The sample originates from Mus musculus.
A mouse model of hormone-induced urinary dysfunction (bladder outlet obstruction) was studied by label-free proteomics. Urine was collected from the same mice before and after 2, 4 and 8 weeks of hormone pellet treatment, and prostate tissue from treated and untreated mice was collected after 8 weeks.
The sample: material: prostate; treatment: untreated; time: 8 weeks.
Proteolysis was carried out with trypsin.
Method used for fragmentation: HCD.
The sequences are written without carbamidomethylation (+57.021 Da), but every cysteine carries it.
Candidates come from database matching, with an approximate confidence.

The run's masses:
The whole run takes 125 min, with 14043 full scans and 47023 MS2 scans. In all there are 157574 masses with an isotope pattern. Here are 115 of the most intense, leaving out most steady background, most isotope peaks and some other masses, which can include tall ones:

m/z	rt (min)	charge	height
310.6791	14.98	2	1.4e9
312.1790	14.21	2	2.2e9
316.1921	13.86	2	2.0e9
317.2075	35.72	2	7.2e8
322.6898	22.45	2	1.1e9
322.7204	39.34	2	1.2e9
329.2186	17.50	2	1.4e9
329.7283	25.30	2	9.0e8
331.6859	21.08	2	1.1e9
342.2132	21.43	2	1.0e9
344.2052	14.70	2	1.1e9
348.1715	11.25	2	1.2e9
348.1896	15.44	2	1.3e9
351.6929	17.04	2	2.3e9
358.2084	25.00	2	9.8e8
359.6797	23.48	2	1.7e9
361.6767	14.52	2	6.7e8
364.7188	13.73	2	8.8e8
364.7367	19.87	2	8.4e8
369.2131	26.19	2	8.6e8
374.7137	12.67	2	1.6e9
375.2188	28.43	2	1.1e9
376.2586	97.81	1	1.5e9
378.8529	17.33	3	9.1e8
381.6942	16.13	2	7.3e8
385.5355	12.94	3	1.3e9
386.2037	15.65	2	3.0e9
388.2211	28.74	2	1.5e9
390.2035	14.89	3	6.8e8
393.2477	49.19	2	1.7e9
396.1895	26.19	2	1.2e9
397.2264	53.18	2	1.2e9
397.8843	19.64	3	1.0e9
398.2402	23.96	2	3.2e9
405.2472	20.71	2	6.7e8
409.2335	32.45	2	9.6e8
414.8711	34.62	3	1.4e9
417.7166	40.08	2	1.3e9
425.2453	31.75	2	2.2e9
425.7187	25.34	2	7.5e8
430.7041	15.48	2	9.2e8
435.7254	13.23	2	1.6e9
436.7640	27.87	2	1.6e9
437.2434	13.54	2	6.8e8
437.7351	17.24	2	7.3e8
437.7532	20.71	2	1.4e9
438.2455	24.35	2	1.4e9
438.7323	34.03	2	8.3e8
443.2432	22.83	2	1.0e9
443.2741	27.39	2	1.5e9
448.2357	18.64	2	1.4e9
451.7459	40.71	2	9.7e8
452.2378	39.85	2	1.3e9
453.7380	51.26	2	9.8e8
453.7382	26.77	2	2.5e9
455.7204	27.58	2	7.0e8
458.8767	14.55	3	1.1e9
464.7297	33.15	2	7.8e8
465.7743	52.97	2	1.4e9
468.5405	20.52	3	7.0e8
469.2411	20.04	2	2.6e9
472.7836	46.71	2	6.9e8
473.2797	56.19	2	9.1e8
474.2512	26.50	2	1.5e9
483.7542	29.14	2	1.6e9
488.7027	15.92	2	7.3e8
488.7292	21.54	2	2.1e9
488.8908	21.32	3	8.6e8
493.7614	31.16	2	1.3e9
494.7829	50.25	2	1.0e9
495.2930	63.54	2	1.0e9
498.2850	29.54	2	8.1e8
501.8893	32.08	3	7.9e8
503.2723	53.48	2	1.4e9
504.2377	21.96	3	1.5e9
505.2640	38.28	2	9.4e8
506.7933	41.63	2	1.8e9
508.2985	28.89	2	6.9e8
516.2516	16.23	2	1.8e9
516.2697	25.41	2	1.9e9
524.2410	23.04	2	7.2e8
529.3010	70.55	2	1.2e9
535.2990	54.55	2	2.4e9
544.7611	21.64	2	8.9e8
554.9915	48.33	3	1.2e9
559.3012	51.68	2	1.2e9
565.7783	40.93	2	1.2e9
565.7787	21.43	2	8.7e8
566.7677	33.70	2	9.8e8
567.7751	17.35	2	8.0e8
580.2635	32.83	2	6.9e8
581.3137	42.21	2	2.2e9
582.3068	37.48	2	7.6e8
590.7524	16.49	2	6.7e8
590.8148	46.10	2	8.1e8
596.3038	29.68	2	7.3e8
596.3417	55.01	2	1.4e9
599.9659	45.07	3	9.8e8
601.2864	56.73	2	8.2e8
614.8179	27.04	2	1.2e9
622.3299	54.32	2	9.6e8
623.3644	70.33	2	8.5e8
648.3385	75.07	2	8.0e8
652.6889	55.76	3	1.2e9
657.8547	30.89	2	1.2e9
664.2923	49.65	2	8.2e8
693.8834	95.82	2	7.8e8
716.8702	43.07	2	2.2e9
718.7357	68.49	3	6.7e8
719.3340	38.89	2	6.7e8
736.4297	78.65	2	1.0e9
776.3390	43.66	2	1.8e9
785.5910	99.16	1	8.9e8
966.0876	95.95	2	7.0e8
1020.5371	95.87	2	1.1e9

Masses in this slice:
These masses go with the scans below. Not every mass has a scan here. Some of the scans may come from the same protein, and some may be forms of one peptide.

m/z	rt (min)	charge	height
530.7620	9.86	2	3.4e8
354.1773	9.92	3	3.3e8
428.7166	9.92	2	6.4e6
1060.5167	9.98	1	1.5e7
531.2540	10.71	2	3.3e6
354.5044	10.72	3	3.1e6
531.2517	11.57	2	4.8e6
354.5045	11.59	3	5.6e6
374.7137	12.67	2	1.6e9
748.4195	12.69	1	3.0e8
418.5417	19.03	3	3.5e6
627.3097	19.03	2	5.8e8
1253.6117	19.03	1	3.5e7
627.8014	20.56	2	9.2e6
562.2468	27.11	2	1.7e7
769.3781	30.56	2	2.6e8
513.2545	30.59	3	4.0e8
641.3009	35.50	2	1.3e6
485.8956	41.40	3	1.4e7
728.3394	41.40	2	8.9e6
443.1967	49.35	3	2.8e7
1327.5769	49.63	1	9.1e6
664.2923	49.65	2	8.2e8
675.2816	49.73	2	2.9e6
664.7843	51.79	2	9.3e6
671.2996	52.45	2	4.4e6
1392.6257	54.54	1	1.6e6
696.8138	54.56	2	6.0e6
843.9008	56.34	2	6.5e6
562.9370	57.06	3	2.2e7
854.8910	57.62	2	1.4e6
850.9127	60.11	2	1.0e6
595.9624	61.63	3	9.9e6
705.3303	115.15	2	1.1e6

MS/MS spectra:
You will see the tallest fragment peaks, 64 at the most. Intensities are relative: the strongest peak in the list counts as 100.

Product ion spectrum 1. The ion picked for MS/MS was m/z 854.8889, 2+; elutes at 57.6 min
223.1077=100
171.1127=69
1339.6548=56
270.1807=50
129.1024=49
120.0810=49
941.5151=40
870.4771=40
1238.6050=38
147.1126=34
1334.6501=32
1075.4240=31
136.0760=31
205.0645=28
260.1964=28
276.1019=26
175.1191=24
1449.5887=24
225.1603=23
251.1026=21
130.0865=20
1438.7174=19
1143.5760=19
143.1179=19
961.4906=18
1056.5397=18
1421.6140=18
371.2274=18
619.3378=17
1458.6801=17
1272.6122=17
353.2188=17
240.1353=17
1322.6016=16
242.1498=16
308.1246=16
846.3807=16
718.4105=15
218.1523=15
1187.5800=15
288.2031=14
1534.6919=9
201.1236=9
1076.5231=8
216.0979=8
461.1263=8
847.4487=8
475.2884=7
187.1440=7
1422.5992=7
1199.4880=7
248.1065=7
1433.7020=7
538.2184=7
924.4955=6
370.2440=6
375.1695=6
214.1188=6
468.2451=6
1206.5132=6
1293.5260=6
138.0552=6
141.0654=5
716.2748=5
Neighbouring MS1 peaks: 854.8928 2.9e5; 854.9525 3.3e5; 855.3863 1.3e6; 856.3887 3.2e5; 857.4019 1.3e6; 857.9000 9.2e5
Assignments:
y1+ +K 147.1126
y2+ +L 260.1964
y4+ +SQ 475.2884
y11+ 1272.6122
y13+ +GE 1458.6801
b2+ +SY 251.1026
b3+ +G 308.1246
b13+ 1449.5887
y1-H2O+ 129.1024
y1-NH3+ 130.0865
y3-H2O+ 370.2440
y3-NH3+ 371.2274
a2+ 223.1077
p-NH3++ 846.3807
imm(F) 120.0810
imm(Y) 136.0760
Best hit: SYGEEGQLNSFSQLK and a sodium ion in place of a proton (+21.982 Da), position not fixed by the fragments (low, 40%); another sequence or form (low, 60%)
Source protein: Semenoclotin (Q62216), if the peptide is right

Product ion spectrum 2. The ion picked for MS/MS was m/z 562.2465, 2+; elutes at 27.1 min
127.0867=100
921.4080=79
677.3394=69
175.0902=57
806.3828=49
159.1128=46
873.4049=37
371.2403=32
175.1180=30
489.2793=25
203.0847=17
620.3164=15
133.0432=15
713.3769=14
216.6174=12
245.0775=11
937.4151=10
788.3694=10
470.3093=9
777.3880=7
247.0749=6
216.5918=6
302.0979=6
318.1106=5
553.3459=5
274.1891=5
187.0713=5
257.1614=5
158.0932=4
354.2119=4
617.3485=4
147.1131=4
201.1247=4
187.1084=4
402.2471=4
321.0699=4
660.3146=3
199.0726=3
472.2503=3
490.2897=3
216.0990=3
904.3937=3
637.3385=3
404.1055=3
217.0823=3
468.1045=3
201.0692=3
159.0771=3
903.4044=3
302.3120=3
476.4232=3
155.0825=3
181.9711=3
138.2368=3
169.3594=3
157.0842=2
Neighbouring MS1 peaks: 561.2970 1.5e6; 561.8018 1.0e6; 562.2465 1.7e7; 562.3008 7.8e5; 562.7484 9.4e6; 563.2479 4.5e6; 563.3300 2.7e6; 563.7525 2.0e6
Assignments:
y1+ +R 175.1180
y2+ +V 274.1891
y3+ +Q 402.2471
y4+ +S 489.2793
y5+ +M 620.3164
y6+ +G 677.3394
y7+ +E 806.3828
y8+ +D 921.4080
b2+ +AM 203.0847
b3+ +D 318.1106
y1-NH3+ 158.0932
y2-NH3+ 257.1614
y4-NH3+ 472.2503
y6-NH3+ 660.3146
y7-H2O+ 788.3694
y8-H2O+ 903.4044
y8-NH3+ 904.3937
a2+ 175.0902
internal-EG-CO 159.0771
internal-EG 187.0713
internal-SQ 216.0990
internal-DE-CO 217.0823
internal-DE 245.0775
internal-MD 247.0749
internal-DEG 302.0979
Best hit: AMDEGMSQVR (high, 99%)
Source protein: Semenoclotin (Q62216)

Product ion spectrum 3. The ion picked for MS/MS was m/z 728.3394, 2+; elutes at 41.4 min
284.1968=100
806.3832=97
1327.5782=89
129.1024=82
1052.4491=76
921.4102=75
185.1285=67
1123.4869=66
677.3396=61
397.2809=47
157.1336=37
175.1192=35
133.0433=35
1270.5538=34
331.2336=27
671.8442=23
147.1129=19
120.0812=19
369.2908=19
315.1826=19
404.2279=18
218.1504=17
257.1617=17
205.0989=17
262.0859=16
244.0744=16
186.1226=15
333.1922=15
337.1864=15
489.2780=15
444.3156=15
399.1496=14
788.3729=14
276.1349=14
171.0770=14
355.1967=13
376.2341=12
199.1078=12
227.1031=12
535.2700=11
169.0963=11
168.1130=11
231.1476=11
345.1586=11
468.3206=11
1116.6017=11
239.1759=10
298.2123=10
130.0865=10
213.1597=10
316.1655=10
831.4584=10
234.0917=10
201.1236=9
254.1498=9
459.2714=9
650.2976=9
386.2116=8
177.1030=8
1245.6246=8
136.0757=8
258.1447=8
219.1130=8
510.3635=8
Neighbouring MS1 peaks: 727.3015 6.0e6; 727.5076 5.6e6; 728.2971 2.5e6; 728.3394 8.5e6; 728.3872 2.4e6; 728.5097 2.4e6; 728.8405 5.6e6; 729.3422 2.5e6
Against scan 2, the neutral mass is about 332.19 Da heavier. Shared peaks include scan 2's y1+, y4+, y6+, y7+ and y8+. Shifted by that mass: scan 2's b2+ to 535.2700 (b5+ here), b3+ to 650.2976 (b6+ here).
Assignments:
y1+ +R 175.1192
y4+ +SQV 489.2780
y6+ +GM 677.3396
y7+ +E 806.3832
y8+ +D 921.4102
y9+ +M 1052.4491
y10+ +A 1123.4869
y11+ +F 1270.5538
y12+ +G 1327.5782
b2+ +KG 186.1226
b3+ +F 333.1922
b4+ +A 404.2279
b5+ +M 535.2700
b6+ +D 650.2976
y2-NH3+ 257.1617
y7-H2O+ 788.3729
b2-H2O+ 168.1130
b2-NH3+ 169.0963
b3-H2O+ 315.1826
b3-NH3+ 316.1655
a4+ 376.2341
internal-GF-CO 177.1030
internal-GF 205.0989
internal-FA 219.1130
internal-GFA 276.1349
imm(F) 120.0812
Best hit: KGFAMDEGMSQVR (high, 99%)
Source protein: Semenoclotin (Q62216)

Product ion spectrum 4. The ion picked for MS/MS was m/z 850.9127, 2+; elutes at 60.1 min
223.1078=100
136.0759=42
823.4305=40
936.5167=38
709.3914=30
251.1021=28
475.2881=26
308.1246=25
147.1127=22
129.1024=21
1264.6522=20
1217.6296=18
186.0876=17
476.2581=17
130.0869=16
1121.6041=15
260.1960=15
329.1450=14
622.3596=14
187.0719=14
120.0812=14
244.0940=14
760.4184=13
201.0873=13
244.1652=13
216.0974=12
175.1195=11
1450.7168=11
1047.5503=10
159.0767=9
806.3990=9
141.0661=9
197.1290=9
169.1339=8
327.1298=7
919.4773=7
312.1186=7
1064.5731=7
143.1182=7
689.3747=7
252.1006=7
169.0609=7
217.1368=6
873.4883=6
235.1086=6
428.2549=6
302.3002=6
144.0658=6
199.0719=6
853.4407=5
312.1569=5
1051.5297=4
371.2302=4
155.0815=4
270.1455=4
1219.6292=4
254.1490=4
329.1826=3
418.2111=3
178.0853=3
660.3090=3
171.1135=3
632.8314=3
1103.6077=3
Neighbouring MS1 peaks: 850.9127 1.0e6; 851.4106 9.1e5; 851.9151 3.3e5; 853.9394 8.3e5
Assignments:
y1+ +K 147.1127
y2+ +L 260.1960
y4+ +SQ 475.2881
y5+ +F 622.3596
y6+ +S 709.3914
y7+ +N 823.4305
y8+ +L 936.5167
y9+ +Q 1064.5731
y10+ +G 1121.6041
y11+ +E(+14.02) 1264.6522
y11++ 632.8314
y13+ +GE 1450.7168
b2+ +SY 251.1021
b3+ +G 308.1246
y1-H2O+ 129.1024
y1-NH3+ 130.0869
y3-NH3+ 371.2302
y7-NH3+ 806.3990
y9-NH3+ 1047.5503
a2+ 223.1078
internal-GE-CO 159.0767
internal-GE-H2O 169.0609
internal-GQ 186.0876
internal-GE 187.0719
internal-E(+14.02)G 201.0873
internal-SQ 216.0974
internal-SF 235.1086
internal-E(+14.02)GQ 329.1450
internal-SQL 329.1826
imm(F) 120.0812
imm(Y) 136.0759
Best hit: SYGEE(+14.02)GQLNSFSQLK (fairly high, 90%)
Source protein: Semenoclotin (Q62216)

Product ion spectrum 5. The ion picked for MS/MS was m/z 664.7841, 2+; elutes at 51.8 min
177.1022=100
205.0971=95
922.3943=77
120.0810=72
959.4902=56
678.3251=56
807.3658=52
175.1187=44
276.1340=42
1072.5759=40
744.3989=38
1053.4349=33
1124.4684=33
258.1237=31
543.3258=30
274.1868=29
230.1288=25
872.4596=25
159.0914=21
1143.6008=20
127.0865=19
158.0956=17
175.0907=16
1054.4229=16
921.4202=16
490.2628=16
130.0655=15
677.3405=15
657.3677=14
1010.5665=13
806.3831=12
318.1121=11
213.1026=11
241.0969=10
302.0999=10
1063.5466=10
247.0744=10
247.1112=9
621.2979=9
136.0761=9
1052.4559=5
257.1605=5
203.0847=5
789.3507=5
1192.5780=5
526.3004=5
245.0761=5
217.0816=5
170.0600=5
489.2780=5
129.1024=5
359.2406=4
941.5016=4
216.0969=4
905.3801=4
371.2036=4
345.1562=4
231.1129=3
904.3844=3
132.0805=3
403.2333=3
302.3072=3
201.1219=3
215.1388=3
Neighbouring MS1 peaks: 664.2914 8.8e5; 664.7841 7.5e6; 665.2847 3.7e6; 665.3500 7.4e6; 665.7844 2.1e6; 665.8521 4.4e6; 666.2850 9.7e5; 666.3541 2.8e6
Assignments:
y1+ +R 175.1187
y2+ +V 274.1868
y3+ +Q(+0.98) 403.2333
y4+ +S 490.2628
y5+ +M 621.2979
y6+ +G 678.3251
y7+ +E 807.3658
y8+ +D 922.3943
y9+ +M 1053.4349
y10+ +A 1124.4684
b2+ +GF 205.0971
b3+ +A 276.1340
y2-NH3+ 257.1605
y7-H2O+ 789.3507
y8-H2O+ 904.3844
b3-H2O+ 258.1237
a2+ 177.1022
internal-AM-CO 175.0907
internal-AM 203.0847
internal-SQ(+0.98) 217.0816
internal-DE 245.0761
internal-MD 247.0744
internal-DEG 302.0999
internal-AMD 318.1121
imm(F) 120.0810
y8-H2O+ 13C 905.3801
Best hit: GFAMDEGMSQ(+0.98)VR (high, 99%)
Source protein: Semenoclotin (Q62216)

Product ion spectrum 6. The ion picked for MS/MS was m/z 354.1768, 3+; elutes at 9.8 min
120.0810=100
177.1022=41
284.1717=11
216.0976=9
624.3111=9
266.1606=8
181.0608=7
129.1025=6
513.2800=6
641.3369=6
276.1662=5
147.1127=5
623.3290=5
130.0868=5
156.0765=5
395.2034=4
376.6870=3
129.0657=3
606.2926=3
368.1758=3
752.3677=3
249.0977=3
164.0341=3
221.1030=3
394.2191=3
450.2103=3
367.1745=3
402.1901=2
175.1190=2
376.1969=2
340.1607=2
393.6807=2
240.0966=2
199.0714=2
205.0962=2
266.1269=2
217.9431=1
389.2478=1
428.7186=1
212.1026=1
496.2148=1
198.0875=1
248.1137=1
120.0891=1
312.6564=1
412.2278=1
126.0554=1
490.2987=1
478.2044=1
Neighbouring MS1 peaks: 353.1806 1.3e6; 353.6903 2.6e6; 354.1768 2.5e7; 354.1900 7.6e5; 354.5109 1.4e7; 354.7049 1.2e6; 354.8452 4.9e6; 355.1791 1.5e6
Assignments:
y1+ +K 147.1127
y2+ +H 284.1717
y3+ +Q 412.2278
y4+ +T 513.2800
y5+ +Q 641.3369
y7++ +SQ 428.7186
b2+ +GF 205.0962
y1-H2O+ 129.1025
y1-NH3+ 130.0868
y2-H2O+ 266.1606
y3-H2O+ 394.2191
y3-NH3+ 395.2034
y5-H2O+ 623.3290
y5-NH3+ 624.3111
y5-NH3++ 312.6564
y6-NH3+ 752.3677
y6-H2O++ 376.1969
y6-NH3++ 376.6870
a2+ 177.1022
internal-SQ-H2O 198.0875
internal-SQ 216.0976
internal-QH 266.1269
internal-TQH 367.1745
imm(F) 120.0810
Best hit: GFSQQTQHK (high, 99%)
Source protein: Semenoclotin (Q62216)

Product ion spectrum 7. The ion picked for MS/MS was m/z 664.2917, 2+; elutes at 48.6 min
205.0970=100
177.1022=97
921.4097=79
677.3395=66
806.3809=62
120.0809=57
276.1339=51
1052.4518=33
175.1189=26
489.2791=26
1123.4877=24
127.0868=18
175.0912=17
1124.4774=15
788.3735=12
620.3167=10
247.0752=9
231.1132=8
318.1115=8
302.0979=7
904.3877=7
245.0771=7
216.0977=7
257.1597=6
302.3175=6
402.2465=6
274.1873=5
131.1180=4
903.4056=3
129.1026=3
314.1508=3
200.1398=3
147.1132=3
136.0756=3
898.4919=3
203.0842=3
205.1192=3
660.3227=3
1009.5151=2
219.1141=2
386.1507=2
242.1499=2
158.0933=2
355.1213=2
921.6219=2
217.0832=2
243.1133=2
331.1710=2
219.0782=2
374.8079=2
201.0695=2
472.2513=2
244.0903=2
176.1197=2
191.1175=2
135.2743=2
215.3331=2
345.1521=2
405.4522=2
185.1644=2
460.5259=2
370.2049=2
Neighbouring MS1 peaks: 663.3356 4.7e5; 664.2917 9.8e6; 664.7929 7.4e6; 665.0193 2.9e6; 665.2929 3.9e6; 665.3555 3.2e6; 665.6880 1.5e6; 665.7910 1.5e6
Relative to scan 5, this peptide measures about 0.98 Da lighter. Shared peaks include scan 5's b2+, b3+, y1+ and y2+. Shifted by that mass: scan 5's y3+ to 402.2465, y4+ to 489.2791, y5+ to 620.3167, y6+ to 677.3395, y7+ to 806.3809.
Assignments:
y1+ +R 175.1189
y2+ +V 274.1873
y3+ +Q 402.2465
y4+ +S 489.2791
y5+ +M 620.3167
y6+ +G 677.3395
y7+ +E 806.3809
y8+ +D 921.4097
y9+ +M 1052.4518
y10+ +A 1123.4877
b2+ +GF 205.0970
b3+ +A 276.1339
y1-NH3+ 158.0933
y2-NH3+ 257.1597
y4-NH3+ 472.2513
y7-H2O+ 788.3735
y8-H2O+ 903.4056
y8-NH3+ 904.3877
a2+ 177.1022
internal-AM-CO 175.0912
internal-FA-CO 191.1175
internal-MS-H2O 201.0695
internal-AM 203.0842
internal-SQ 216.0977
internal-DE-CO 217.0832
internal-MS 219.0782
internal-FA 219.1141
internal-DE 245.0771
internal-MD 247.0752
internal-DEG 302.0979
internal-AMD 318.1115
imm(F) 120.0809
Best hit: GFAMDEGMSQVR (high, 99%)
Source protein: Semenoclotin (Q62216)

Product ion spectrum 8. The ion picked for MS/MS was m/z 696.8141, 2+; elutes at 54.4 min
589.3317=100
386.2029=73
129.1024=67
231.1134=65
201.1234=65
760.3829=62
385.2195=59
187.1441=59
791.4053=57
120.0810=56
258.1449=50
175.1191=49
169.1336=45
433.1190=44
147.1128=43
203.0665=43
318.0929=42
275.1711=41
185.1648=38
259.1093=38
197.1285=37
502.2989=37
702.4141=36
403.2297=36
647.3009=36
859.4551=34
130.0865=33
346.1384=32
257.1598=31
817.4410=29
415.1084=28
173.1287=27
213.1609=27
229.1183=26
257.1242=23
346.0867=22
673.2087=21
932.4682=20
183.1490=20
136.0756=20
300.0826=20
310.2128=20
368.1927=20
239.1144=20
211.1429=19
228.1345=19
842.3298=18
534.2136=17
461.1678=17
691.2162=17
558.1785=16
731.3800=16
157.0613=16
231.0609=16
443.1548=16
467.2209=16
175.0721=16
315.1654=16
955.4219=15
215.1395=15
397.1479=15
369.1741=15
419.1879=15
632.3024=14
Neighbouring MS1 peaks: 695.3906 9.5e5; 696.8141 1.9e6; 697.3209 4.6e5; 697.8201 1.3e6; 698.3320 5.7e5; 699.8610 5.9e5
Assignments:
y1+ +K 147.1128
y2+ +Q 275.1711
y3+ +Q 403.2297
y4+ +V 502.2989
y5+ +S 589.3317
y6+ +L 702.4141
y7+ +D 817.4410
y8+ +D 932.4682
b2+ +(-17.03)-QF 259.1093
b3+ +S 346.1384
b4+ +D 461.1678
b6+ +DD 691.2162
y1-H2O+ 129.1024
y1-NH3+ 130.0865
y2-H2O+ 257.1598
y2-NH3+ 258.1449
y3-H2O+ 385.2195
y3-NH3+ 386.2029
y11-H2O++ 632.3024
b4-H2O+ 443.1548
b5-H2O+ 558.1785
b6-H2O+ 673.2087
a2+ 231.1134
internal-SDD-H2O 300.0826
internal-SVQ 315.1654
internal-SDD 318.0929
internal-DDD 346.0867
internal-SDDD 433.1190
imm(F) 120.0810
Best hit: (-17.03)-QFSDDDLSVQQK (high, 99%)
Source protein: Semenoclotin (Q62216)

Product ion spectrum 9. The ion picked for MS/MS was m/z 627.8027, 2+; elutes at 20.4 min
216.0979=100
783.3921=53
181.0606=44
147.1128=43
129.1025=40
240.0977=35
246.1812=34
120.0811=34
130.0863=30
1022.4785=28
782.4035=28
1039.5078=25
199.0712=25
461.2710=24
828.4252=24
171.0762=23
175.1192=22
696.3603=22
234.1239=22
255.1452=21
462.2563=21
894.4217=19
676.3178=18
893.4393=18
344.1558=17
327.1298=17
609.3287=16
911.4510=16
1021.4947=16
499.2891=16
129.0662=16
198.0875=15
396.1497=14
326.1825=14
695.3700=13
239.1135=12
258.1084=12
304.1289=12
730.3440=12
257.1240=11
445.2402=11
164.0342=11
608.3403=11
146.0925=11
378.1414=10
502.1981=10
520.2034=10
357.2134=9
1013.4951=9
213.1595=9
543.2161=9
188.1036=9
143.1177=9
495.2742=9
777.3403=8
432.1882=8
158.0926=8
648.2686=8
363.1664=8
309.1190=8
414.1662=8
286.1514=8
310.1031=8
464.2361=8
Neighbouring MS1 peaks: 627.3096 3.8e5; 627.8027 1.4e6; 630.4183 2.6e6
Assignments:
y1+ +K 147.1128
y2+ +V 246.1812
y4+ +SQ(+0.98) 462.2563
y5+ +F 609.3287
y6+ +S 696.3603
y7+ +S 783.3921
y8+ +Q 911.4510
y9+ +Q 1039.5078
b2+ +SQ 216.0979
b3+ +Q 344.1558
y1-H2O+ 129.1025
y1-NH3+ 130.0863
y3-H2O+ 357.2134
y8-H2O+ 893.4393
y8-NH3+ 894.4217
y9-H2O+ 1021.4947
y9-NH3+ 1022.4785
b2-H2O+ 198.0875
b2-NH3+ 199.0712
b3-NH3+ 327.1298
a2+ 188.1036
internal-QQ 257.1240
imm(F) 120.0811
Best hit: SQQQSSFSQ(+0.98)VK (medium, 80%); SQQQ(+0.98)SSFSQVK (very low, 10%)
Source protein: Semenoclotin (Q62216)

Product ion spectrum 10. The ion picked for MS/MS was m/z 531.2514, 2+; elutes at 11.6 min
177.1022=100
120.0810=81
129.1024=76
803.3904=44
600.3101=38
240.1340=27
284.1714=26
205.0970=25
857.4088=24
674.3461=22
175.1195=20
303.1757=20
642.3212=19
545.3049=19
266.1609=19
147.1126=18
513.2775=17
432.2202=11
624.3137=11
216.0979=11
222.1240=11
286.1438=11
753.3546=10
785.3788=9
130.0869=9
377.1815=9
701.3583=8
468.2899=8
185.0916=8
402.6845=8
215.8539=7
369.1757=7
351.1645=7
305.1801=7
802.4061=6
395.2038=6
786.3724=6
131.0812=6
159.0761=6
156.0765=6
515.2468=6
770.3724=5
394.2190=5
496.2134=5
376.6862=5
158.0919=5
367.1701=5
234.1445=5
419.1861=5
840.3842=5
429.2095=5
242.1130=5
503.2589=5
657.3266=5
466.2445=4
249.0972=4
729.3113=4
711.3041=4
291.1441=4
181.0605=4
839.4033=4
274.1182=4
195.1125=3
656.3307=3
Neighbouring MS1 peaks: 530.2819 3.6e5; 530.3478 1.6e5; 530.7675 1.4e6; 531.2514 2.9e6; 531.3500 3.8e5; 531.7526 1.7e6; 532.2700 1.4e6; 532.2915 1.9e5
Relative to scan 6, the neutral mass is about 0.98 Da heavier. Shared peaks include that scan's b2+, y1+, y2+ and y4+. Moved by the same mass, divided by the ion's charge: scan 6's y5+ to 642.3212, y7++ to 429.2095.
Assignments:
y1+ +K 147.1126
y2+ +H 284.1714
y4+ +TQ 513.2775
y5+ +Q(+0.98) 642.3212
y6+ +Q 770.3724
y7+ +S 857.4088
y7++ 429.2095
b2+ +GF 205.0970
y1-H2O+ 129.1024
y1-NH3+ 130.0869
y2-H2O+ 266.1609
y3-H2O+ 394.2190
y3-NH3+ 395.2038
y5-H2O+ 624.3137
y6-NH3+ 753.3546
y6-H2O++ 376.6862
y6-NH3++ 377.1815
y7-H2O+ 839.4033
y7-NH3+ 840.3842
b3-H2O+ 274.1182
a2+ 177.1022
internal-SQ 216.0979
internal-TQH 367.1701
internal-Q(+0.98)TQH 496.2134
imm(F) 120.0810
Best hit: GFSQQ(+0.98)TQHK (high, 99%)
Source protein: Semenoclotin (Q62216)

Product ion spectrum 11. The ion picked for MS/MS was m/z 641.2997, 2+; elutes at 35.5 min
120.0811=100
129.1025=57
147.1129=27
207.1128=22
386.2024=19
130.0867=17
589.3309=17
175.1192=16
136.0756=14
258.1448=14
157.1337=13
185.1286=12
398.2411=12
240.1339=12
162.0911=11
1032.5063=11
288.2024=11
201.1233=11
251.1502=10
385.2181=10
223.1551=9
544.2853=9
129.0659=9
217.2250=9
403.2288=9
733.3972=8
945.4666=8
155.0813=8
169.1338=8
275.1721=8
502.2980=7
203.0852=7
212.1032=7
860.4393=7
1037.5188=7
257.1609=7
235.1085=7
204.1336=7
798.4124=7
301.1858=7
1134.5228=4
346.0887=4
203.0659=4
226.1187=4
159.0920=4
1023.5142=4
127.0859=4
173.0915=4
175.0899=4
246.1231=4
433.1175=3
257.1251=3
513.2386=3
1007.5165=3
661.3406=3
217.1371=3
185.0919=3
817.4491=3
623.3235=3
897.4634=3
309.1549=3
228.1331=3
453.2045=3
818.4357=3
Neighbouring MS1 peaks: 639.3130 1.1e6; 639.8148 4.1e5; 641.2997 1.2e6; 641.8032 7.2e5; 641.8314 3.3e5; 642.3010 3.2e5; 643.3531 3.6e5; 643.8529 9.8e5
Compared with scan 8, the neutral mass is about 111.03 Da lighter. The peaks in common include scan 8's y1+, y2+, y3+, y4+, y5+ and y7+. Shifted by that mass: that scan's b3+ to 235.1085 (b2+ here).
Assignments:
y1+ +K 147.1129
y2+ +Q 275.1721
y3+ +Q 403.2288
y4+ +V 502.2980
y5+ +S 589.3309
y7+ +DL 817.4491
y10+ +SDD 1134.5228
b2+ +FS 235.1085
y1-H2O+ 129.1025
y1-NH3+ 130.0867
y2-H2O+ 257.1609
y2-NH3+ 258.1448
y3-H2O+ 385.2181
y3-NH3+ 386.2024
a2+ 207.1128
internal-DDD 346.0887
internal-SDDD 433.1175
imm(F) 120.0811
Best hit: FSDDDLSVQQK (high, 99%)
Source protein: Semenoclotin (Q62216)

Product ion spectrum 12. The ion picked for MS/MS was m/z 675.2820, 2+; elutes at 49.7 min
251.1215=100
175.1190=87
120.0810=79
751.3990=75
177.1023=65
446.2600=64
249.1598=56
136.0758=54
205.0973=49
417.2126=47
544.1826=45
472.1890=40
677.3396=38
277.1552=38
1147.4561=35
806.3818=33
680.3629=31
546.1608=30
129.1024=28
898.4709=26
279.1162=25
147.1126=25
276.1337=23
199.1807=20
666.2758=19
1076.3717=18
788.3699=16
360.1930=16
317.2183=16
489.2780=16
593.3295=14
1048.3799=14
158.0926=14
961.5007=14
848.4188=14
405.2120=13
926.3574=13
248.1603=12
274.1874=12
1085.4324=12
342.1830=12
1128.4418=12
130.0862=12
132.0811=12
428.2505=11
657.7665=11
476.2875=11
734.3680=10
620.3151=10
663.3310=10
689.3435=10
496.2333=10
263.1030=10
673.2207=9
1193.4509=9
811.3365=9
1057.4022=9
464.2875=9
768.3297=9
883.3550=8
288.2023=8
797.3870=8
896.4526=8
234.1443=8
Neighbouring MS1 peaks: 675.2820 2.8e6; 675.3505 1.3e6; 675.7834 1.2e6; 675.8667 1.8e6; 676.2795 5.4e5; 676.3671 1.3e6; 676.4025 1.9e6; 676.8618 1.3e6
Against scan 7, this peptide measures about 21.98 Da heavier. Recurring here: scan 7's b2+, b3+, y1+, y2+, y4+, y5+, y6+ and y7+.
Assignments:
y1+ +R 175.1190
y2+ +V 274.1874
y4+ +SQ 489.2780
y5+ +M 620.3151
y6+ +G 677.3396
y7+ +E 806.3818
b2+ +GF 205.0973
b3+ +A 276.1337
b5+ +MD(+21.98) 544.1826
b6+ +E 673.2207
b10+ 1076.3717
y1-NH3+ 158.0926
y7-H2O+ 788.3699
y8-NH3+ 926.3574
y9-NH3+ 1057.4022
y10-NH3+ 1128.4418
a2+ 177.1023
a10+ 1048.3799
p-H2O++ 666.2758
imm(F) 120.0810
Best hit: GFAMDEGMSQVR with a sodium ion in place of a proton (+21.982 Da); the site is not settled (fairly high, 90%)
Source protein: Semenoclotin (Q62216)

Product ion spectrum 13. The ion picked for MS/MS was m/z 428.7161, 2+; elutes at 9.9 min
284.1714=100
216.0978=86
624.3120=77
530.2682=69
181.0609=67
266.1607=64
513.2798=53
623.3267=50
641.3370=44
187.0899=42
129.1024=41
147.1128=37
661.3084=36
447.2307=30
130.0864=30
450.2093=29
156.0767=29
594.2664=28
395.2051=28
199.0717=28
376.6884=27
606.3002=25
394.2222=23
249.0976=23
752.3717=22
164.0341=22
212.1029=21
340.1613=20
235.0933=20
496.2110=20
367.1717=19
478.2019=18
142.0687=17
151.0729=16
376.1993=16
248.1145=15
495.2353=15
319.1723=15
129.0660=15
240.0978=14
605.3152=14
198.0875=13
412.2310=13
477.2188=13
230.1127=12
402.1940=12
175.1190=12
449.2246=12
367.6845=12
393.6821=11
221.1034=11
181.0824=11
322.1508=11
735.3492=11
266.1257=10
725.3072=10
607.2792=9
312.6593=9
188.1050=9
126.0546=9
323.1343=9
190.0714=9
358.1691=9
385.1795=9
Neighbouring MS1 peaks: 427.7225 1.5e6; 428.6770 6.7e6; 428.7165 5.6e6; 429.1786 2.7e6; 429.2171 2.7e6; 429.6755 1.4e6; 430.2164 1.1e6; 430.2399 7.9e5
Against scan 6, this peptide measures about 204.09 Da lighter. The two peak together, so the shorter may have broken off the longer in the ion source. Shared peaks include that scan's y1+, y2+, y3+, y4+ and y5+.
Assignments:
y1+ +K 147.1128
y2+ +H 284.1714
y3+ +Q 412.2310
y4+ +T 513.2798
y5+ +Q 641.3370
b2+ +SQ 216.0978
y1-H2O+ 129.1024
y1-NH3+ 130.0864
y2-H2O+ 266.1607
y3-H2O+ 394.2222
y3-NH3+ 395.2051
y5-H2O+ 623.3267
y5-NH3+ 624.3120
y5-NH3++ 312.6593
y6-NH3+ 752.3717
y6-H2O++ 376.1993
y6-NH3++ 376.6884
b2-H2O+ 198.0875
b2-NH3+ 199.0717
a2+ 188.1050
internal-QQT-H2O 340.1613
internal-QQT 358.1691
internal-TQH 367.1717
Best hit: SQQTQHK (high, 99%)
Source protein: Semenoclotin (Q62216)

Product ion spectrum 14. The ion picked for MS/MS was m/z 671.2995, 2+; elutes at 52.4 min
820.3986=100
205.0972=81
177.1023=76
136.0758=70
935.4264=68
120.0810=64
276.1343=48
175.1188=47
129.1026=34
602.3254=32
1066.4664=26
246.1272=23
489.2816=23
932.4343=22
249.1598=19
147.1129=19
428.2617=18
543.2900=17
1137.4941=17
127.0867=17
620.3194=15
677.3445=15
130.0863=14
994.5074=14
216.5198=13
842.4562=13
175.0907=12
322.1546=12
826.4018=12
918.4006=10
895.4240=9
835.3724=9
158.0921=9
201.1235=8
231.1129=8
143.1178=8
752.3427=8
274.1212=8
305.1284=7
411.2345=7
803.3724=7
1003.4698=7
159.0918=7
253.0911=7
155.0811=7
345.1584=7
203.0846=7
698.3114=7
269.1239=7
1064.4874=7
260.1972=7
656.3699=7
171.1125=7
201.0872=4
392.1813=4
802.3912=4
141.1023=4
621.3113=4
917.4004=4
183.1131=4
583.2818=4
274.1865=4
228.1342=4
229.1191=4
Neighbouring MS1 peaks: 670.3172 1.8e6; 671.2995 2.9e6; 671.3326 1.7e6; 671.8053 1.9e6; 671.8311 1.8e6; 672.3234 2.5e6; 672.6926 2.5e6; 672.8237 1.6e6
Compared with scan 7, this peptide measures about 14.02 Da heavier. The peaks in common include scan 7's b2+, b3+, y1+, y2+, y4+, y5+ and y6+. Moved by the same mass: scan 7's y7+ to 820.3986, y8+ to 935.4264, y9+ to 1066.4664, y10+ to 1137.4941.
Assignments:
y1+ +R 175.1188
y2+ +V 274.1865
y4+ +SQ 489.2816
y5+ +M 620.3194
y6+ +G 677.3445
y7+ +E(+14.02) 820.3986
y8+ +D 935.4264
y9+ +M 1066.4664
y10+ +A 1137.4941
b2+ +GF 205.0972
b3+ +A 276.1343
y1-NH3+ 158.0921
y7-H2O+ 802.3912
y7-NH3+ 803.3724
y8-NH3+ 918.4006
a2+ 177.1023
internal-AM-CO 175.0907
internal-E(+14.02)G 201.0872
internal-AM 203.0846
internal-QV 228.1342
imm(F) 120.0810
Best hit: GFAMDE(+14.02)GMSQVR (fairly high, 90%)
Source protein: Semenoclotin (Q62216)

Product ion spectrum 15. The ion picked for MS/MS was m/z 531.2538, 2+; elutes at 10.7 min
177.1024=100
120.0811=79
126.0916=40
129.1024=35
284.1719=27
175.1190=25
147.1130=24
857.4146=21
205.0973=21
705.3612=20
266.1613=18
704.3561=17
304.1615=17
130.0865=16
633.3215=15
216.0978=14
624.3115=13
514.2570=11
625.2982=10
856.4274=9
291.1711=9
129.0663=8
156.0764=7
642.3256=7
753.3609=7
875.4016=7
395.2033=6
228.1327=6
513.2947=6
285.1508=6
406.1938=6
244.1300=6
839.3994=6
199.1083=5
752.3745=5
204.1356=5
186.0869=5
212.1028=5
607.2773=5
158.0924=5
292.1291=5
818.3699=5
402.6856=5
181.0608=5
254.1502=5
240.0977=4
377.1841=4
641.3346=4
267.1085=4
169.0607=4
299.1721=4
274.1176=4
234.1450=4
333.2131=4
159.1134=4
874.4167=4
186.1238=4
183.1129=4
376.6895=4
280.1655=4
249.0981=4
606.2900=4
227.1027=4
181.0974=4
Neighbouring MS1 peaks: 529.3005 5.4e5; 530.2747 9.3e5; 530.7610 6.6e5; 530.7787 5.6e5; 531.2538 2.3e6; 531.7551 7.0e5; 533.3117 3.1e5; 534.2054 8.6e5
The same precursor as scan 10. A modification may sit on another residue here, which would move the fragments between the two sites. Shared peaks include scan 10's b2+, y1+, y2+, y5+ and y7+.
Assignments:
y1+ +K 147.1130
y2+ +H 284.1719
y4+ +TQ(+0.98) 514.2570
y5+ +Q 642.3256
y7+ +SQ 857.4146
b2+ +GF 205.0973
b3+ +S 292.1291
y1-H2O+ 129.1024
y1-NH3+ 130.0865
y2-H2O+ 266.1613
y3-H2O+ 395.2033
y5-H2O+ 624.3115
y5-NH3+ 625.2982
y6-H2O+ 752.3745
y6-H2O++ 376.6895
y6-NH3++ 377.1841
y7-H2O+ 839.3994
b3-H2O+ 274.1176
a2+ 177.1024
internal-SQ 216.0978
internal-Q(+0.98)H 267.1085
imm(F) 120.0811
Best hit: GFSQQTQ(+0.98)HK (fairly high, 95%)
Source protein: Semenoclotin (Q62216)

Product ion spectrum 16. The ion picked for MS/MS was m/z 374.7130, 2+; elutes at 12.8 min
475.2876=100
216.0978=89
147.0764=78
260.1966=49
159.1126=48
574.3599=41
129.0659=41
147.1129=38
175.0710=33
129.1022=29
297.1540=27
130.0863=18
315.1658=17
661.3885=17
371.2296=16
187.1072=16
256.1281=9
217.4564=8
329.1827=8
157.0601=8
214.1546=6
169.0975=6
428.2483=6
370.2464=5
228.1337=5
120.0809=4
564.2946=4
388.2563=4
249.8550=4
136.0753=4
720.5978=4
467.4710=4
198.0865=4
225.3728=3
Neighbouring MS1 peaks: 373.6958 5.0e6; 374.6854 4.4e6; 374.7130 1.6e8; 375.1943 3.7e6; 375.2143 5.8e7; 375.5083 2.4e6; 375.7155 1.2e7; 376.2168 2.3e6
Assignments:
y1+ +K 147.1129
y2+ +I 260.1966
y3+ +Q 388.2563
y4+ +S 475.2876
y5+ +V 574.3599
y6+ +S 661.3885
b2+ +SS 175.0710
y1-H2O+ 129.1022
y1-NH3+ 130.0863
y3-H2O+ 370.2464
y3-NH3+ 371.2296
b2-H2O+ 157.0601
b3-H2O+ 256.1281
a2+ 147.0764
internal-SV-CO 159.1126
internal-SV-H2O 169.0975
internal-SV 187.1072
internal-SQ-H2O 198.0865
internal-SQ 216.0978
internal-VSQ-H2O 297.1540
internal-VSQ 315.1658
internal-SQI 329.1827
internal-VSQI 428.2483
Best hit: SSVSQIK (high, 99%)
Source protein: Semenoclotin (Q62216)

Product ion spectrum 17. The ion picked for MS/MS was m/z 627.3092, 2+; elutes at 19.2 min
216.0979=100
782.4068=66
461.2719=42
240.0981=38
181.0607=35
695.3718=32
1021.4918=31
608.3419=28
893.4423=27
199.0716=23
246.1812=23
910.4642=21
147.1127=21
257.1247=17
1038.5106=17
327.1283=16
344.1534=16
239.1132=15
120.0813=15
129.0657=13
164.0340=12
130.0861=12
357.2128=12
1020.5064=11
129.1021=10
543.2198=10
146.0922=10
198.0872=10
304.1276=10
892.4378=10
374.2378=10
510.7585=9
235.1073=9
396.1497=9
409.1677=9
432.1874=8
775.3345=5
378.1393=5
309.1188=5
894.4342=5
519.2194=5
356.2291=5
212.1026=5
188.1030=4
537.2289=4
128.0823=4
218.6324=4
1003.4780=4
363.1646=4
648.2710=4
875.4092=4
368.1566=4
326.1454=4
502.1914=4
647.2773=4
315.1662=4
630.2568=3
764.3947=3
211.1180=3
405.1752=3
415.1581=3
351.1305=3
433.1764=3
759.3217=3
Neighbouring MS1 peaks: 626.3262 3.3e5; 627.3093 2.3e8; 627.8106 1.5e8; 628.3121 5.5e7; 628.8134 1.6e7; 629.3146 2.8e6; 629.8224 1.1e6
Assignments:
y1+ +K 147.1127
y2+ +V 246.1812
y3+ +Q 374.2378
y4+ +S 461.2719
y5+ +F 608.3419
y6+ +S 695.3718
y7+ +S 782.4068
y8+ +Q 910.4642
y9+ +Q 1038.5106
b2+ +SQ 216.0979
b3+ +Q 344.1534
y1-H2O+ 129.1021
y1-NH3+ 130.0861
y3-H2O+ 356.2291
y3-NH3+ 357.2128
y7-H2O+ 764.3947
y8-NH3+ 893.4423
y9-H2O+ 1020.5064
y9-NH3+ 1021.4918
y9-H2O++ 510.7585
b2-H2O+ 198.0872
b2-NH3+ 199.0716
b3-H2O+ 326.1454
b3-NH3+ 327.1283
b7-H2O+ 775.3345
a2+ 188.1030
internal-SF 235.1073
internal-QQ 257.1247
internal-SQV 315.1662
internal-FSQ 363.1646
imm(F) 120.0813
Best hit: SQQQSSFSQVK (high, 99%)
Source protein: Semenoclotin (Q62216)

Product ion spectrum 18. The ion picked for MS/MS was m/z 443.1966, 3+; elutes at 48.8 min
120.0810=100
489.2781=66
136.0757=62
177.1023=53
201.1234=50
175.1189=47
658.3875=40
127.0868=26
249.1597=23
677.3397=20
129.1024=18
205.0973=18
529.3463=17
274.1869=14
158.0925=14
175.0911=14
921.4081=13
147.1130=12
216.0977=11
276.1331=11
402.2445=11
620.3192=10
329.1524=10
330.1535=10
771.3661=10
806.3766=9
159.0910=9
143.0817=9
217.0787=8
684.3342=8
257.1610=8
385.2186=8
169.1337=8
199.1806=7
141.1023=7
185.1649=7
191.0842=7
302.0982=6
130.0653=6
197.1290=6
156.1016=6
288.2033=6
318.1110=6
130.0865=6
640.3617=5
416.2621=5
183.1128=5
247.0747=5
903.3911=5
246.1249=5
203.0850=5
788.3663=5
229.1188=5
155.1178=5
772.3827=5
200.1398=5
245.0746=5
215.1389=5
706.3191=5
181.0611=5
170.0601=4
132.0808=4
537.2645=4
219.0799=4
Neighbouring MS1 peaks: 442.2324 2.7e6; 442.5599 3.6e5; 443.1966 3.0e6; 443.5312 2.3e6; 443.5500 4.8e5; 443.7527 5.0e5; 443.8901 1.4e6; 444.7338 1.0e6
Same neutral mass as scan 7, in a different charge state and at about the same time. The peaks in common include scan 7's y1+, y2+, y3+, y4+, y5+, y6+, y7+ and y8+.
Assignments:
y1+ +R 175.1189
y2+ +V 274.1869
y3+ +Q 402.2445
y4+ +S 489.2781
y5+ +M 620.3192
y6+ +G 677.3397
y7+ +E 806.3766
y8+ +D 921.4081
b2+ +GF 205.0973
b3+ +A 276.1331
y1-NH3+ 158.0925
y2-NH3+ 257.1610
y3-NH3+ 385.2186
y7-H2O+ 788.3663
y8-H2O+ 903.3911
a2+ 177.1023
internal-AM-CO 175.0911
internal-MS-CO 191.0842
internal-AM 203.0850
internal-SQ 216.0977
internal-MS 219.0799
internal-DE 245.0746
internal-MD 247.0747
internal-DEG 302.0982
internal-AMD 318.1110
imm(F) 120.0810
Best hit: GFAMDEGMSQVR (high, 99%)
Source protein: Semenoclotin (Q62216)

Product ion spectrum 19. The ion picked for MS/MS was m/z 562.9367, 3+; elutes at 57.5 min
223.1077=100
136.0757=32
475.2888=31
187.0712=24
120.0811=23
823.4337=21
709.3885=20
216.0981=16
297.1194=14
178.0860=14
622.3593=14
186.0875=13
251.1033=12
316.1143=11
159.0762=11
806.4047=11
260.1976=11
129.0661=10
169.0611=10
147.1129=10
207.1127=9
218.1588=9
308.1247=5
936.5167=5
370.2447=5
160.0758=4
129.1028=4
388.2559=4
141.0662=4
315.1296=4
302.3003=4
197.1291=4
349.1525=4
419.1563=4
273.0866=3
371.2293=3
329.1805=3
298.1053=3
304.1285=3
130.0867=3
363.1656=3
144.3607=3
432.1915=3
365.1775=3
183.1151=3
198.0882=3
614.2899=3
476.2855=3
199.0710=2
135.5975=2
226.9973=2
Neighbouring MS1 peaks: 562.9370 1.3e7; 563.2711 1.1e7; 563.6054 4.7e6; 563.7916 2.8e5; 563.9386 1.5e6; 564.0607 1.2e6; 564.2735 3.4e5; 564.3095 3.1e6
Against scan 4, the neutral mass is about 14.02 Da lighter. Recurring here: that scan's b3+, y1+, y2+, y4+, y5+, y6+, y7+ and y8+.
Assignments:
y1+ +K 147.1129
y2+ +L 260.1976
y3+ +Q 388.2559
y4+ +S 475.2888
y5+ +F 622.3593
y6+ +S 709.3885
y7+ +N 823.4337
y8+ +L 936.5167
b2+ +SY 251.1033
b3+ +G 308.1247
y1-H2O+ 129.1028
y1-NH3+ 130.0867
y3-H2O+ 370.2447
y3-NH3+ 371.2293
y7-NH3+ 806.4047
b4-H2O+ 419.1563
a2+ 223.1077
internal-GE-CO 159.0762
internal-GE-H2O 169.0611
internal-GQ 186.0875
internal-GE 187.0712
internal-SQ-H2O 198.0882
internal-SQ 216.0981
internal-EGQ-H2O 297.1194
internal-GEE-H2O 298.1053
internal-EGQ 315.1296
internal-GEE 316.1143
internal-SQL 329.1805
internal-NSF 349.1525
internal-FSQ 363.1656
imm(F) 120.0811
imm(Y) 136.0757
Best hit: SYGEEGQLNSFSQLK (high, 99%)
Source protein: Semenoclotin (Q62216)

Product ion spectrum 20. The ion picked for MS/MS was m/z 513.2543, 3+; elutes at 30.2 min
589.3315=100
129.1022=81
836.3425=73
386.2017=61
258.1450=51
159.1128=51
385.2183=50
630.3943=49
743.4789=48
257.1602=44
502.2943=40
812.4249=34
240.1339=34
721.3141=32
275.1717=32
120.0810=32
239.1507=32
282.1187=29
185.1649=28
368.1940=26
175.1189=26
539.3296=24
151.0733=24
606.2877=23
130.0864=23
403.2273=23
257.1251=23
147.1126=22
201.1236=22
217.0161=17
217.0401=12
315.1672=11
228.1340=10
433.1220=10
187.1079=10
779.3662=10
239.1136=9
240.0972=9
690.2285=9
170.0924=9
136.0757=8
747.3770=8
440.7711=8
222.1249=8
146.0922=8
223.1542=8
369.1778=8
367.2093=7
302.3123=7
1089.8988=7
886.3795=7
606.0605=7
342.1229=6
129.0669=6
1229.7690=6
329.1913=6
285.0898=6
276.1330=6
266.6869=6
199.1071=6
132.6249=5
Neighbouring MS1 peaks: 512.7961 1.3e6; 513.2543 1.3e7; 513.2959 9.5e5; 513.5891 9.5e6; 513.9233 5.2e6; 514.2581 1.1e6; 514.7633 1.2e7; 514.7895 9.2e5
Relative to scan 11, the neutral mass is about 256.16 Da heavier. Shared peaks include that scan's y1+, y2+, y3+, y4+ and y5+.
Assignments:
y1+ +K 147.1126
y2+ +Q 275.1717
y3+ +Q 403.2273
y4+ +V 502.2943
y5+ +S 589.3315
b2+ +KQ 257.1602
b5+ +FSD 606.2877
b6+ +D 721.3141
b7+ +D 836.3425
y1-H2O+ 129.1022
y1-NH3+ 130.0864
y2-NH3+ 258.1450
y3-H2O+ 385.2183
y3-NH3+ 386.2017
b2-H2O+ 239.1507
b2-NH3+ 240.1339
b2-H2O++ 120.0810
internal-SV-CO 159.1128
internal-SV 187.1079
internal-LS 201.1236
internal-VQ 228.1340
internal-QQ 257.1251
internal-QF 276.1330
internal-SVQ 315.1672
internal-SDDD 433.1220
Best hit: KQFSDDDLSVQQK (high, 99%)
Source protein: Semenoclotin (Q62216)

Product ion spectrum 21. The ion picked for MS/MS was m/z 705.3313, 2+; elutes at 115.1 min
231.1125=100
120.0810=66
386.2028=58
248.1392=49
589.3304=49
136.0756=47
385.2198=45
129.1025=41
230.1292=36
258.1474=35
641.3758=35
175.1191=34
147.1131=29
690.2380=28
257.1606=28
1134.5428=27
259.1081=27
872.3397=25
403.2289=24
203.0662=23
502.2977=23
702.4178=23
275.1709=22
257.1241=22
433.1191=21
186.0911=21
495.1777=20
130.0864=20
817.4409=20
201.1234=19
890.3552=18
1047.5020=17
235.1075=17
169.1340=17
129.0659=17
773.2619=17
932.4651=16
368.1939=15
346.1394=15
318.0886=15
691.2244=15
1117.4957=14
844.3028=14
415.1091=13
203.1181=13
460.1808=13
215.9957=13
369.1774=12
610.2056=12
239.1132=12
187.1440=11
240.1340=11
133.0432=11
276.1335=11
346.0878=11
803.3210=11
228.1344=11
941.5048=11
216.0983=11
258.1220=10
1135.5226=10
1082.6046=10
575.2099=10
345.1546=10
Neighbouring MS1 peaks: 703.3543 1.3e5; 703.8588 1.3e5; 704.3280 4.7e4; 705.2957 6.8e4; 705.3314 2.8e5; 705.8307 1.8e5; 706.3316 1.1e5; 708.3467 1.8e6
Against scan 8, this peptide measures about 17.03 Da heavier. Shared peaks include that scan's y1+, y2+, y3+, y4+, y5+, y6+, y7+ and y8+.
Assignments:
y1+ +K 147.1131
y2+ +Q 275.1709
y3+ +Q 403.2289
y4+ +V 502.2977
y5+ +S 589.3304
y6+ +L 702.4178
y7+ +D 817.4409
y8+ +D 932.4651
y9+ +D 1047.5020
b2+ +QF 276.1335
y1-H2O+ 129.1025
y1-NH3+ 130.0864
y2-H2O+ 257.1606
y2-NH3+ 258.1474
y3-H2O+ 385.2198
y3-NH3+ 386.2028
b2-H2O+ 258.1220
b2-NH3+ 259.1081
b3-H2O+ 345.1546
b3-NH3+ 346.1394
b4-H2O+ 460.1808
b5-H2O+ 575.2099
b6-H2O+ 690.2380
b6-NH3+ 691.2244
b7-H2O+ 803.3210
b8-H2O+ 890.3552
a2+ 248.1392
internal-LS 201.1234
internal-SD 203.0662
internal-VQ 228.1344
internal-FS 235.1075
internal-QQ 257.1241
internal-DDD 346.0878
internal-SDDD 433.1191
imm(F) 120.0810
Best hit: QFSDDDLSVQQK (high, 99%)
Source protein: Semenoclotin (Q62216)

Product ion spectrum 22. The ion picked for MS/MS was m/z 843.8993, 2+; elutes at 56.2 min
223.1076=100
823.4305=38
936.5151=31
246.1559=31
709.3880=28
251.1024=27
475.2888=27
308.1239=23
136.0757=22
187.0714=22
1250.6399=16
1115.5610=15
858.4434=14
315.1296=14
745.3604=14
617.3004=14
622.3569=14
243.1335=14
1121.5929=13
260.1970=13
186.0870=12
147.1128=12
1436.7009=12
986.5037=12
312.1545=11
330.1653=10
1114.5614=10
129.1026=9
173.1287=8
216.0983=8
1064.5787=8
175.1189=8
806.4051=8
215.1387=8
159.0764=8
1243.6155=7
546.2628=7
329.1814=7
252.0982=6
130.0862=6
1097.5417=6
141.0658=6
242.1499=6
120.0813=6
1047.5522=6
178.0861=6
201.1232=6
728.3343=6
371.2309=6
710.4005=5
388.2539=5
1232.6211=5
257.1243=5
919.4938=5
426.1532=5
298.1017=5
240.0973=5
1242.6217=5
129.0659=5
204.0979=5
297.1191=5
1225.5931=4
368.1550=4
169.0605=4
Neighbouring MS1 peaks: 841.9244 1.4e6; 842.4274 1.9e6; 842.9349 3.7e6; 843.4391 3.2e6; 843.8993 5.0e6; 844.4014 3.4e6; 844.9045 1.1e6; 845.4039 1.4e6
The same neutral mass as scan 19, in a different charge state. Shared peaks include that scan's y1+, y2+, y3+, y4+, y5+, y6+, y7+ and y8+.
Assignments:
y1+ +K 147.1128
y2+ +L 260.1970
y3+ +Q 388.2539
y4+ +S 475.2888
y5+ +F 622.3569
y6+ +S 709.3880
y7+ +N 823.4305
y8+ +L 936.5151
y9+ +Q 1064.5787
y10+ +G 1121.5929
y11+ +E 1250.6399
y13+ +GE 1436.7009
b2+ +SY 251.1024
b3+ +G 308.1239
y1-H2O+ 129.1026
y1-NH3+ 130.0862
y3-NH3+ 371.2309
y7-NH3+ 806.4051
y8-NH3+ 919.4938
y9-NH3+ 1047.5522
y11-H2O+ 1232.6211
a2+ 223.1076
internal-GE-CO 159.0764
internal-GE-H2O 169.0605
internal-GQ 186.0870
internal-GE 187.0714
internal-SQ 216.0983
internal-QL 242.1499
internal-EGQ-H2O 297.1191
internal-EGQ 315.1296
internal-SQL 329.1814
imm(F) 120.0813
imm(Y) 136.0757
Best hit: SYGEEGQLNSFSQLK (high, 99%)
Source protein: Semenoclotin (Q62216)
Further peaks fit a co-eluting peptide: LESLQQQLQAANDAR, charge 2, m/z 842.93; its peaks: y1+ 175.1189, b2+ 243.1335, y2+ 246.1559, b3+ 330.1653, y5+ 546.2628, y6+ 617.3004, y7+ 745.3604, y8+ 858.4434, y9+ 986.5037, y10+ 1114.5614, y11+ 1242.6217

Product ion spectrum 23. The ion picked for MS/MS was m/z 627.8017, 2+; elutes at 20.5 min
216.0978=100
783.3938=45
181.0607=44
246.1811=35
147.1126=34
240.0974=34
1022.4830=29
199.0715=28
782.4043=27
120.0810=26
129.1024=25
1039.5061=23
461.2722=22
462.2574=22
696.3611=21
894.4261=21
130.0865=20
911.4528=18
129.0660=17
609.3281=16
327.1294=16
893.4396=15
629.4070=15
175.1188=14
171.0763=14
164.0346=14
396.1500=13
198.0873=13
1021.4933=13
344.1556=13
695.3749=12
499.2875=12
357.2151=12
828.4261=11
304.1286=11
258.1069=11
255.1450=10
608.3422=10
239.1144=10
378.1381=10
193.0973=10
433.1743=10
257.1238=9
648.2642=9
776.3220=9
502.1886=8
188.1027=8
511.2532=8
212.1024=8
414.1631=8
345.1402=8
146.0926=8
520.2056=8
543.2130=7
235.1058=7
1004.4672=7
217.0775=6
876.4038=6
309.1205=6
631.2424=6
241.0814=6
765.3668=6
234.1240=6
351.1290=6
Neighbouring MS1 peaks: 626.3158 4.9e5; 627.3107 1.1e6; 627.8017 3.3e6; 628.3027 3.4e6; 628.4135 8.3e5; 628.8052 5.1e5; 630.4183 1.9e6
Assignments:
y1+ +K 147.1126
y2+ +V 246.1811
y4+ +SQ 461.2722
y5+ +F 608.3422
y6+ +S 695.3749
y7+ +S 782.4043
y8+ +Q(+0.98) 911.4528
y9+ +Q 1039.5061
b2+ +SQ 216.0978
b3+ +Q 344.1556
y1-H2O+ 129.1024
y1-NH3+ 130.0865
y3-NH3+ 357.2151
y8-H2O+ 893.4396
y8-NH3+ 894.4261
y9-H2O+ 1021.4933
y9-NH3+ 1022.4830
y9-H2O++ 511.2532
b2-H2O+ 198.0873
b2-NH3+ 199.0715
b3-NH3+ 327.1294
b7-H2O+ 776.3220
a2+ 188.1027
internal-SF 235.1058
internal-QQ 257.1238
internal-QQ(+0.98) 258.1069
internal-QQ(+0.98)S 345.1402
imm(F) 120.0810
Best hit: SQQQ(+0.98)SSFSQVK (low, 45%); SQQQSSFSQ(+0.98)VK (very low, 35%); another sequence or form (very low, 20%)
Source protein: Semenoclotin (Q62216), if the peptide is right

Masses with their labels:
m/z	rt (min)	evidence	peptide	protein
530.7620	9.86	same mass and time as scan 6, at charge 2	GFSQQTQHK	Semenoclotin (Q62216)
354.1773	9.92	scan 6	GFSQQTQHK	Semenoclotin (Q62216)
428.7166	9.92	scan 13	SQQTQHK	Semenoclotin (Q62216)
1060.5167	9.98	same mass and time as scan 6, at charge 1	GFSQQTQHK	Semenoclotin (Q62216)
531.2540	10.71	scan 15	GFSQQTQ(+0.98)HK	Semenoclotin (Q62216)
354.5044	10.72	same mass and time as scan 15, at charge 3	GFSQQTQ(+0.98)HK	Semenoclotin (Q62216)
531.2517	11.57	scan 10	GFSQQ(+0.98)TQHK	Semenoclotin (Q62216)
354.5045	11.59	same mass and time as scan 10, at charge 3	GFSQQ(+0.98)TQHK	Semenoclotin (Q62216)
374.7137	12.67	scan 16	SSVSQIK	Semenoclotin (Q62216)
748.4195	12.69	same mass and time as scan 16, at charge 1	SSVSQIK	Semenoclotin (Q62216)
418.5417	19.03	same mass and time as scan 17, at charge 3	SQQQSSFSQVK	Semenoclotin (Q62216)
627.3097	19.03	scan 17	SQQQSSFSQVK	Semenoclotin (Q62216)
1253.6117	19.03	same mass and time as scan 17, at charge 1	SQQQSSFSQVK	Semenoclotin (Q62216)
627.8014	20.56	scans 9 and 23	SQQQSSFSQ(+0.98)VK (site uncertain)	Semenoclotin (Q62216)
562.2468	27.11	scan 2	AMDEGMSQVR	Semenoclotin (Q62216)
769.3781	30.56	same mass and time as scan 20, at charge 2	KQFSDDDLSVQQK	Semenoclotin (Q62216)
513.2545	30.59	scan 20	KQFSDDDLSVQQK	Semenoclotin (Q62216)
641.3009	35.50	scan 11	FSDDDLSVQQK	Semenoclotin (Q62216)
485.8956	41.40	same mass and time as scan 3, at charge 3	KGFAMDEGMSQVR	Semenoclotin (Q62216)
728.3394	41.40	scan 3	KGFAMDEGMSQVR	Semenoclotin (Q62216)
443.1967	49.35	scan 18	GFAMDEGMSQVR	Semenoclotin (Q62216)
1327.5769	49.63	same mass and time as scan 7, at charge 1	GFAMDEGMSQVR	Semenoclotin (Q62216)
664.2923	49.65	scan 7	GFAMDEGMSQVR	Semenoclotin (Q62216)
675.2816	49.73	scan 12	GFAMDEGMSQVR plus a sodium ion in place of a proton (+21.982 Da), site not determined	Semenoclotin (Q62216)
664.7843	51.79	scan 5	GFAMDEGMSQ(+0.98)VR	Semenoclotin (Q62216)
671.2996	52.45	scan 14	GFAMDE(+14.02)GMSQVR	Semenoclotin (Q62216)
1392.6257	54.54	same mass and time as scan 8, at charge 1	(-17.03)-QFSDDDLSVQQK	Semenoclotin (Q62216)
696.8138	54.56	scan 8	(-17.03)-QFSDDDLSVQQK	Semenoclotin (Q62216)
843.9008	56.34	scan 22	SYGEEGQLNSFSQLK	Semenoclotin (Q62216)
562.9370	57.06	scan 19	SYGEEGQLNSFSQLK	Semenoclotin (Q62216)
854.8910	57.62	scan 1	SYGEEGQLNSFSQLK and a sodium ion in place of a proton (+21.982 Da), position not fixed by the fragments (only a guess)	Semenoclotin (Q62216), if the peptide is right
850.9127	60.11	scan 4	SYGEE(+14.02)GQLNSFSQLK	Semenoclotin (Q62216)
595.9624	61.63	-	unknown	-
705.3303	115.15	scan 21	QFSDDDLSVQQK	Semenoclotin (Q62216)

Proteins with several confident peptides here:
- Scans 2, 3, 4, 5, 6, 7, 8, 9, 10, 11, 12, 13, 14, 15, 16, 17, 18, 19, 20, 21 and 22: 11 peptides of Semenoclotin (Q62216). These scans cover residues 136-142, 220-234, 248-258 and 275-308 of its 375 residues. Scans 1 and 23 may belong here too.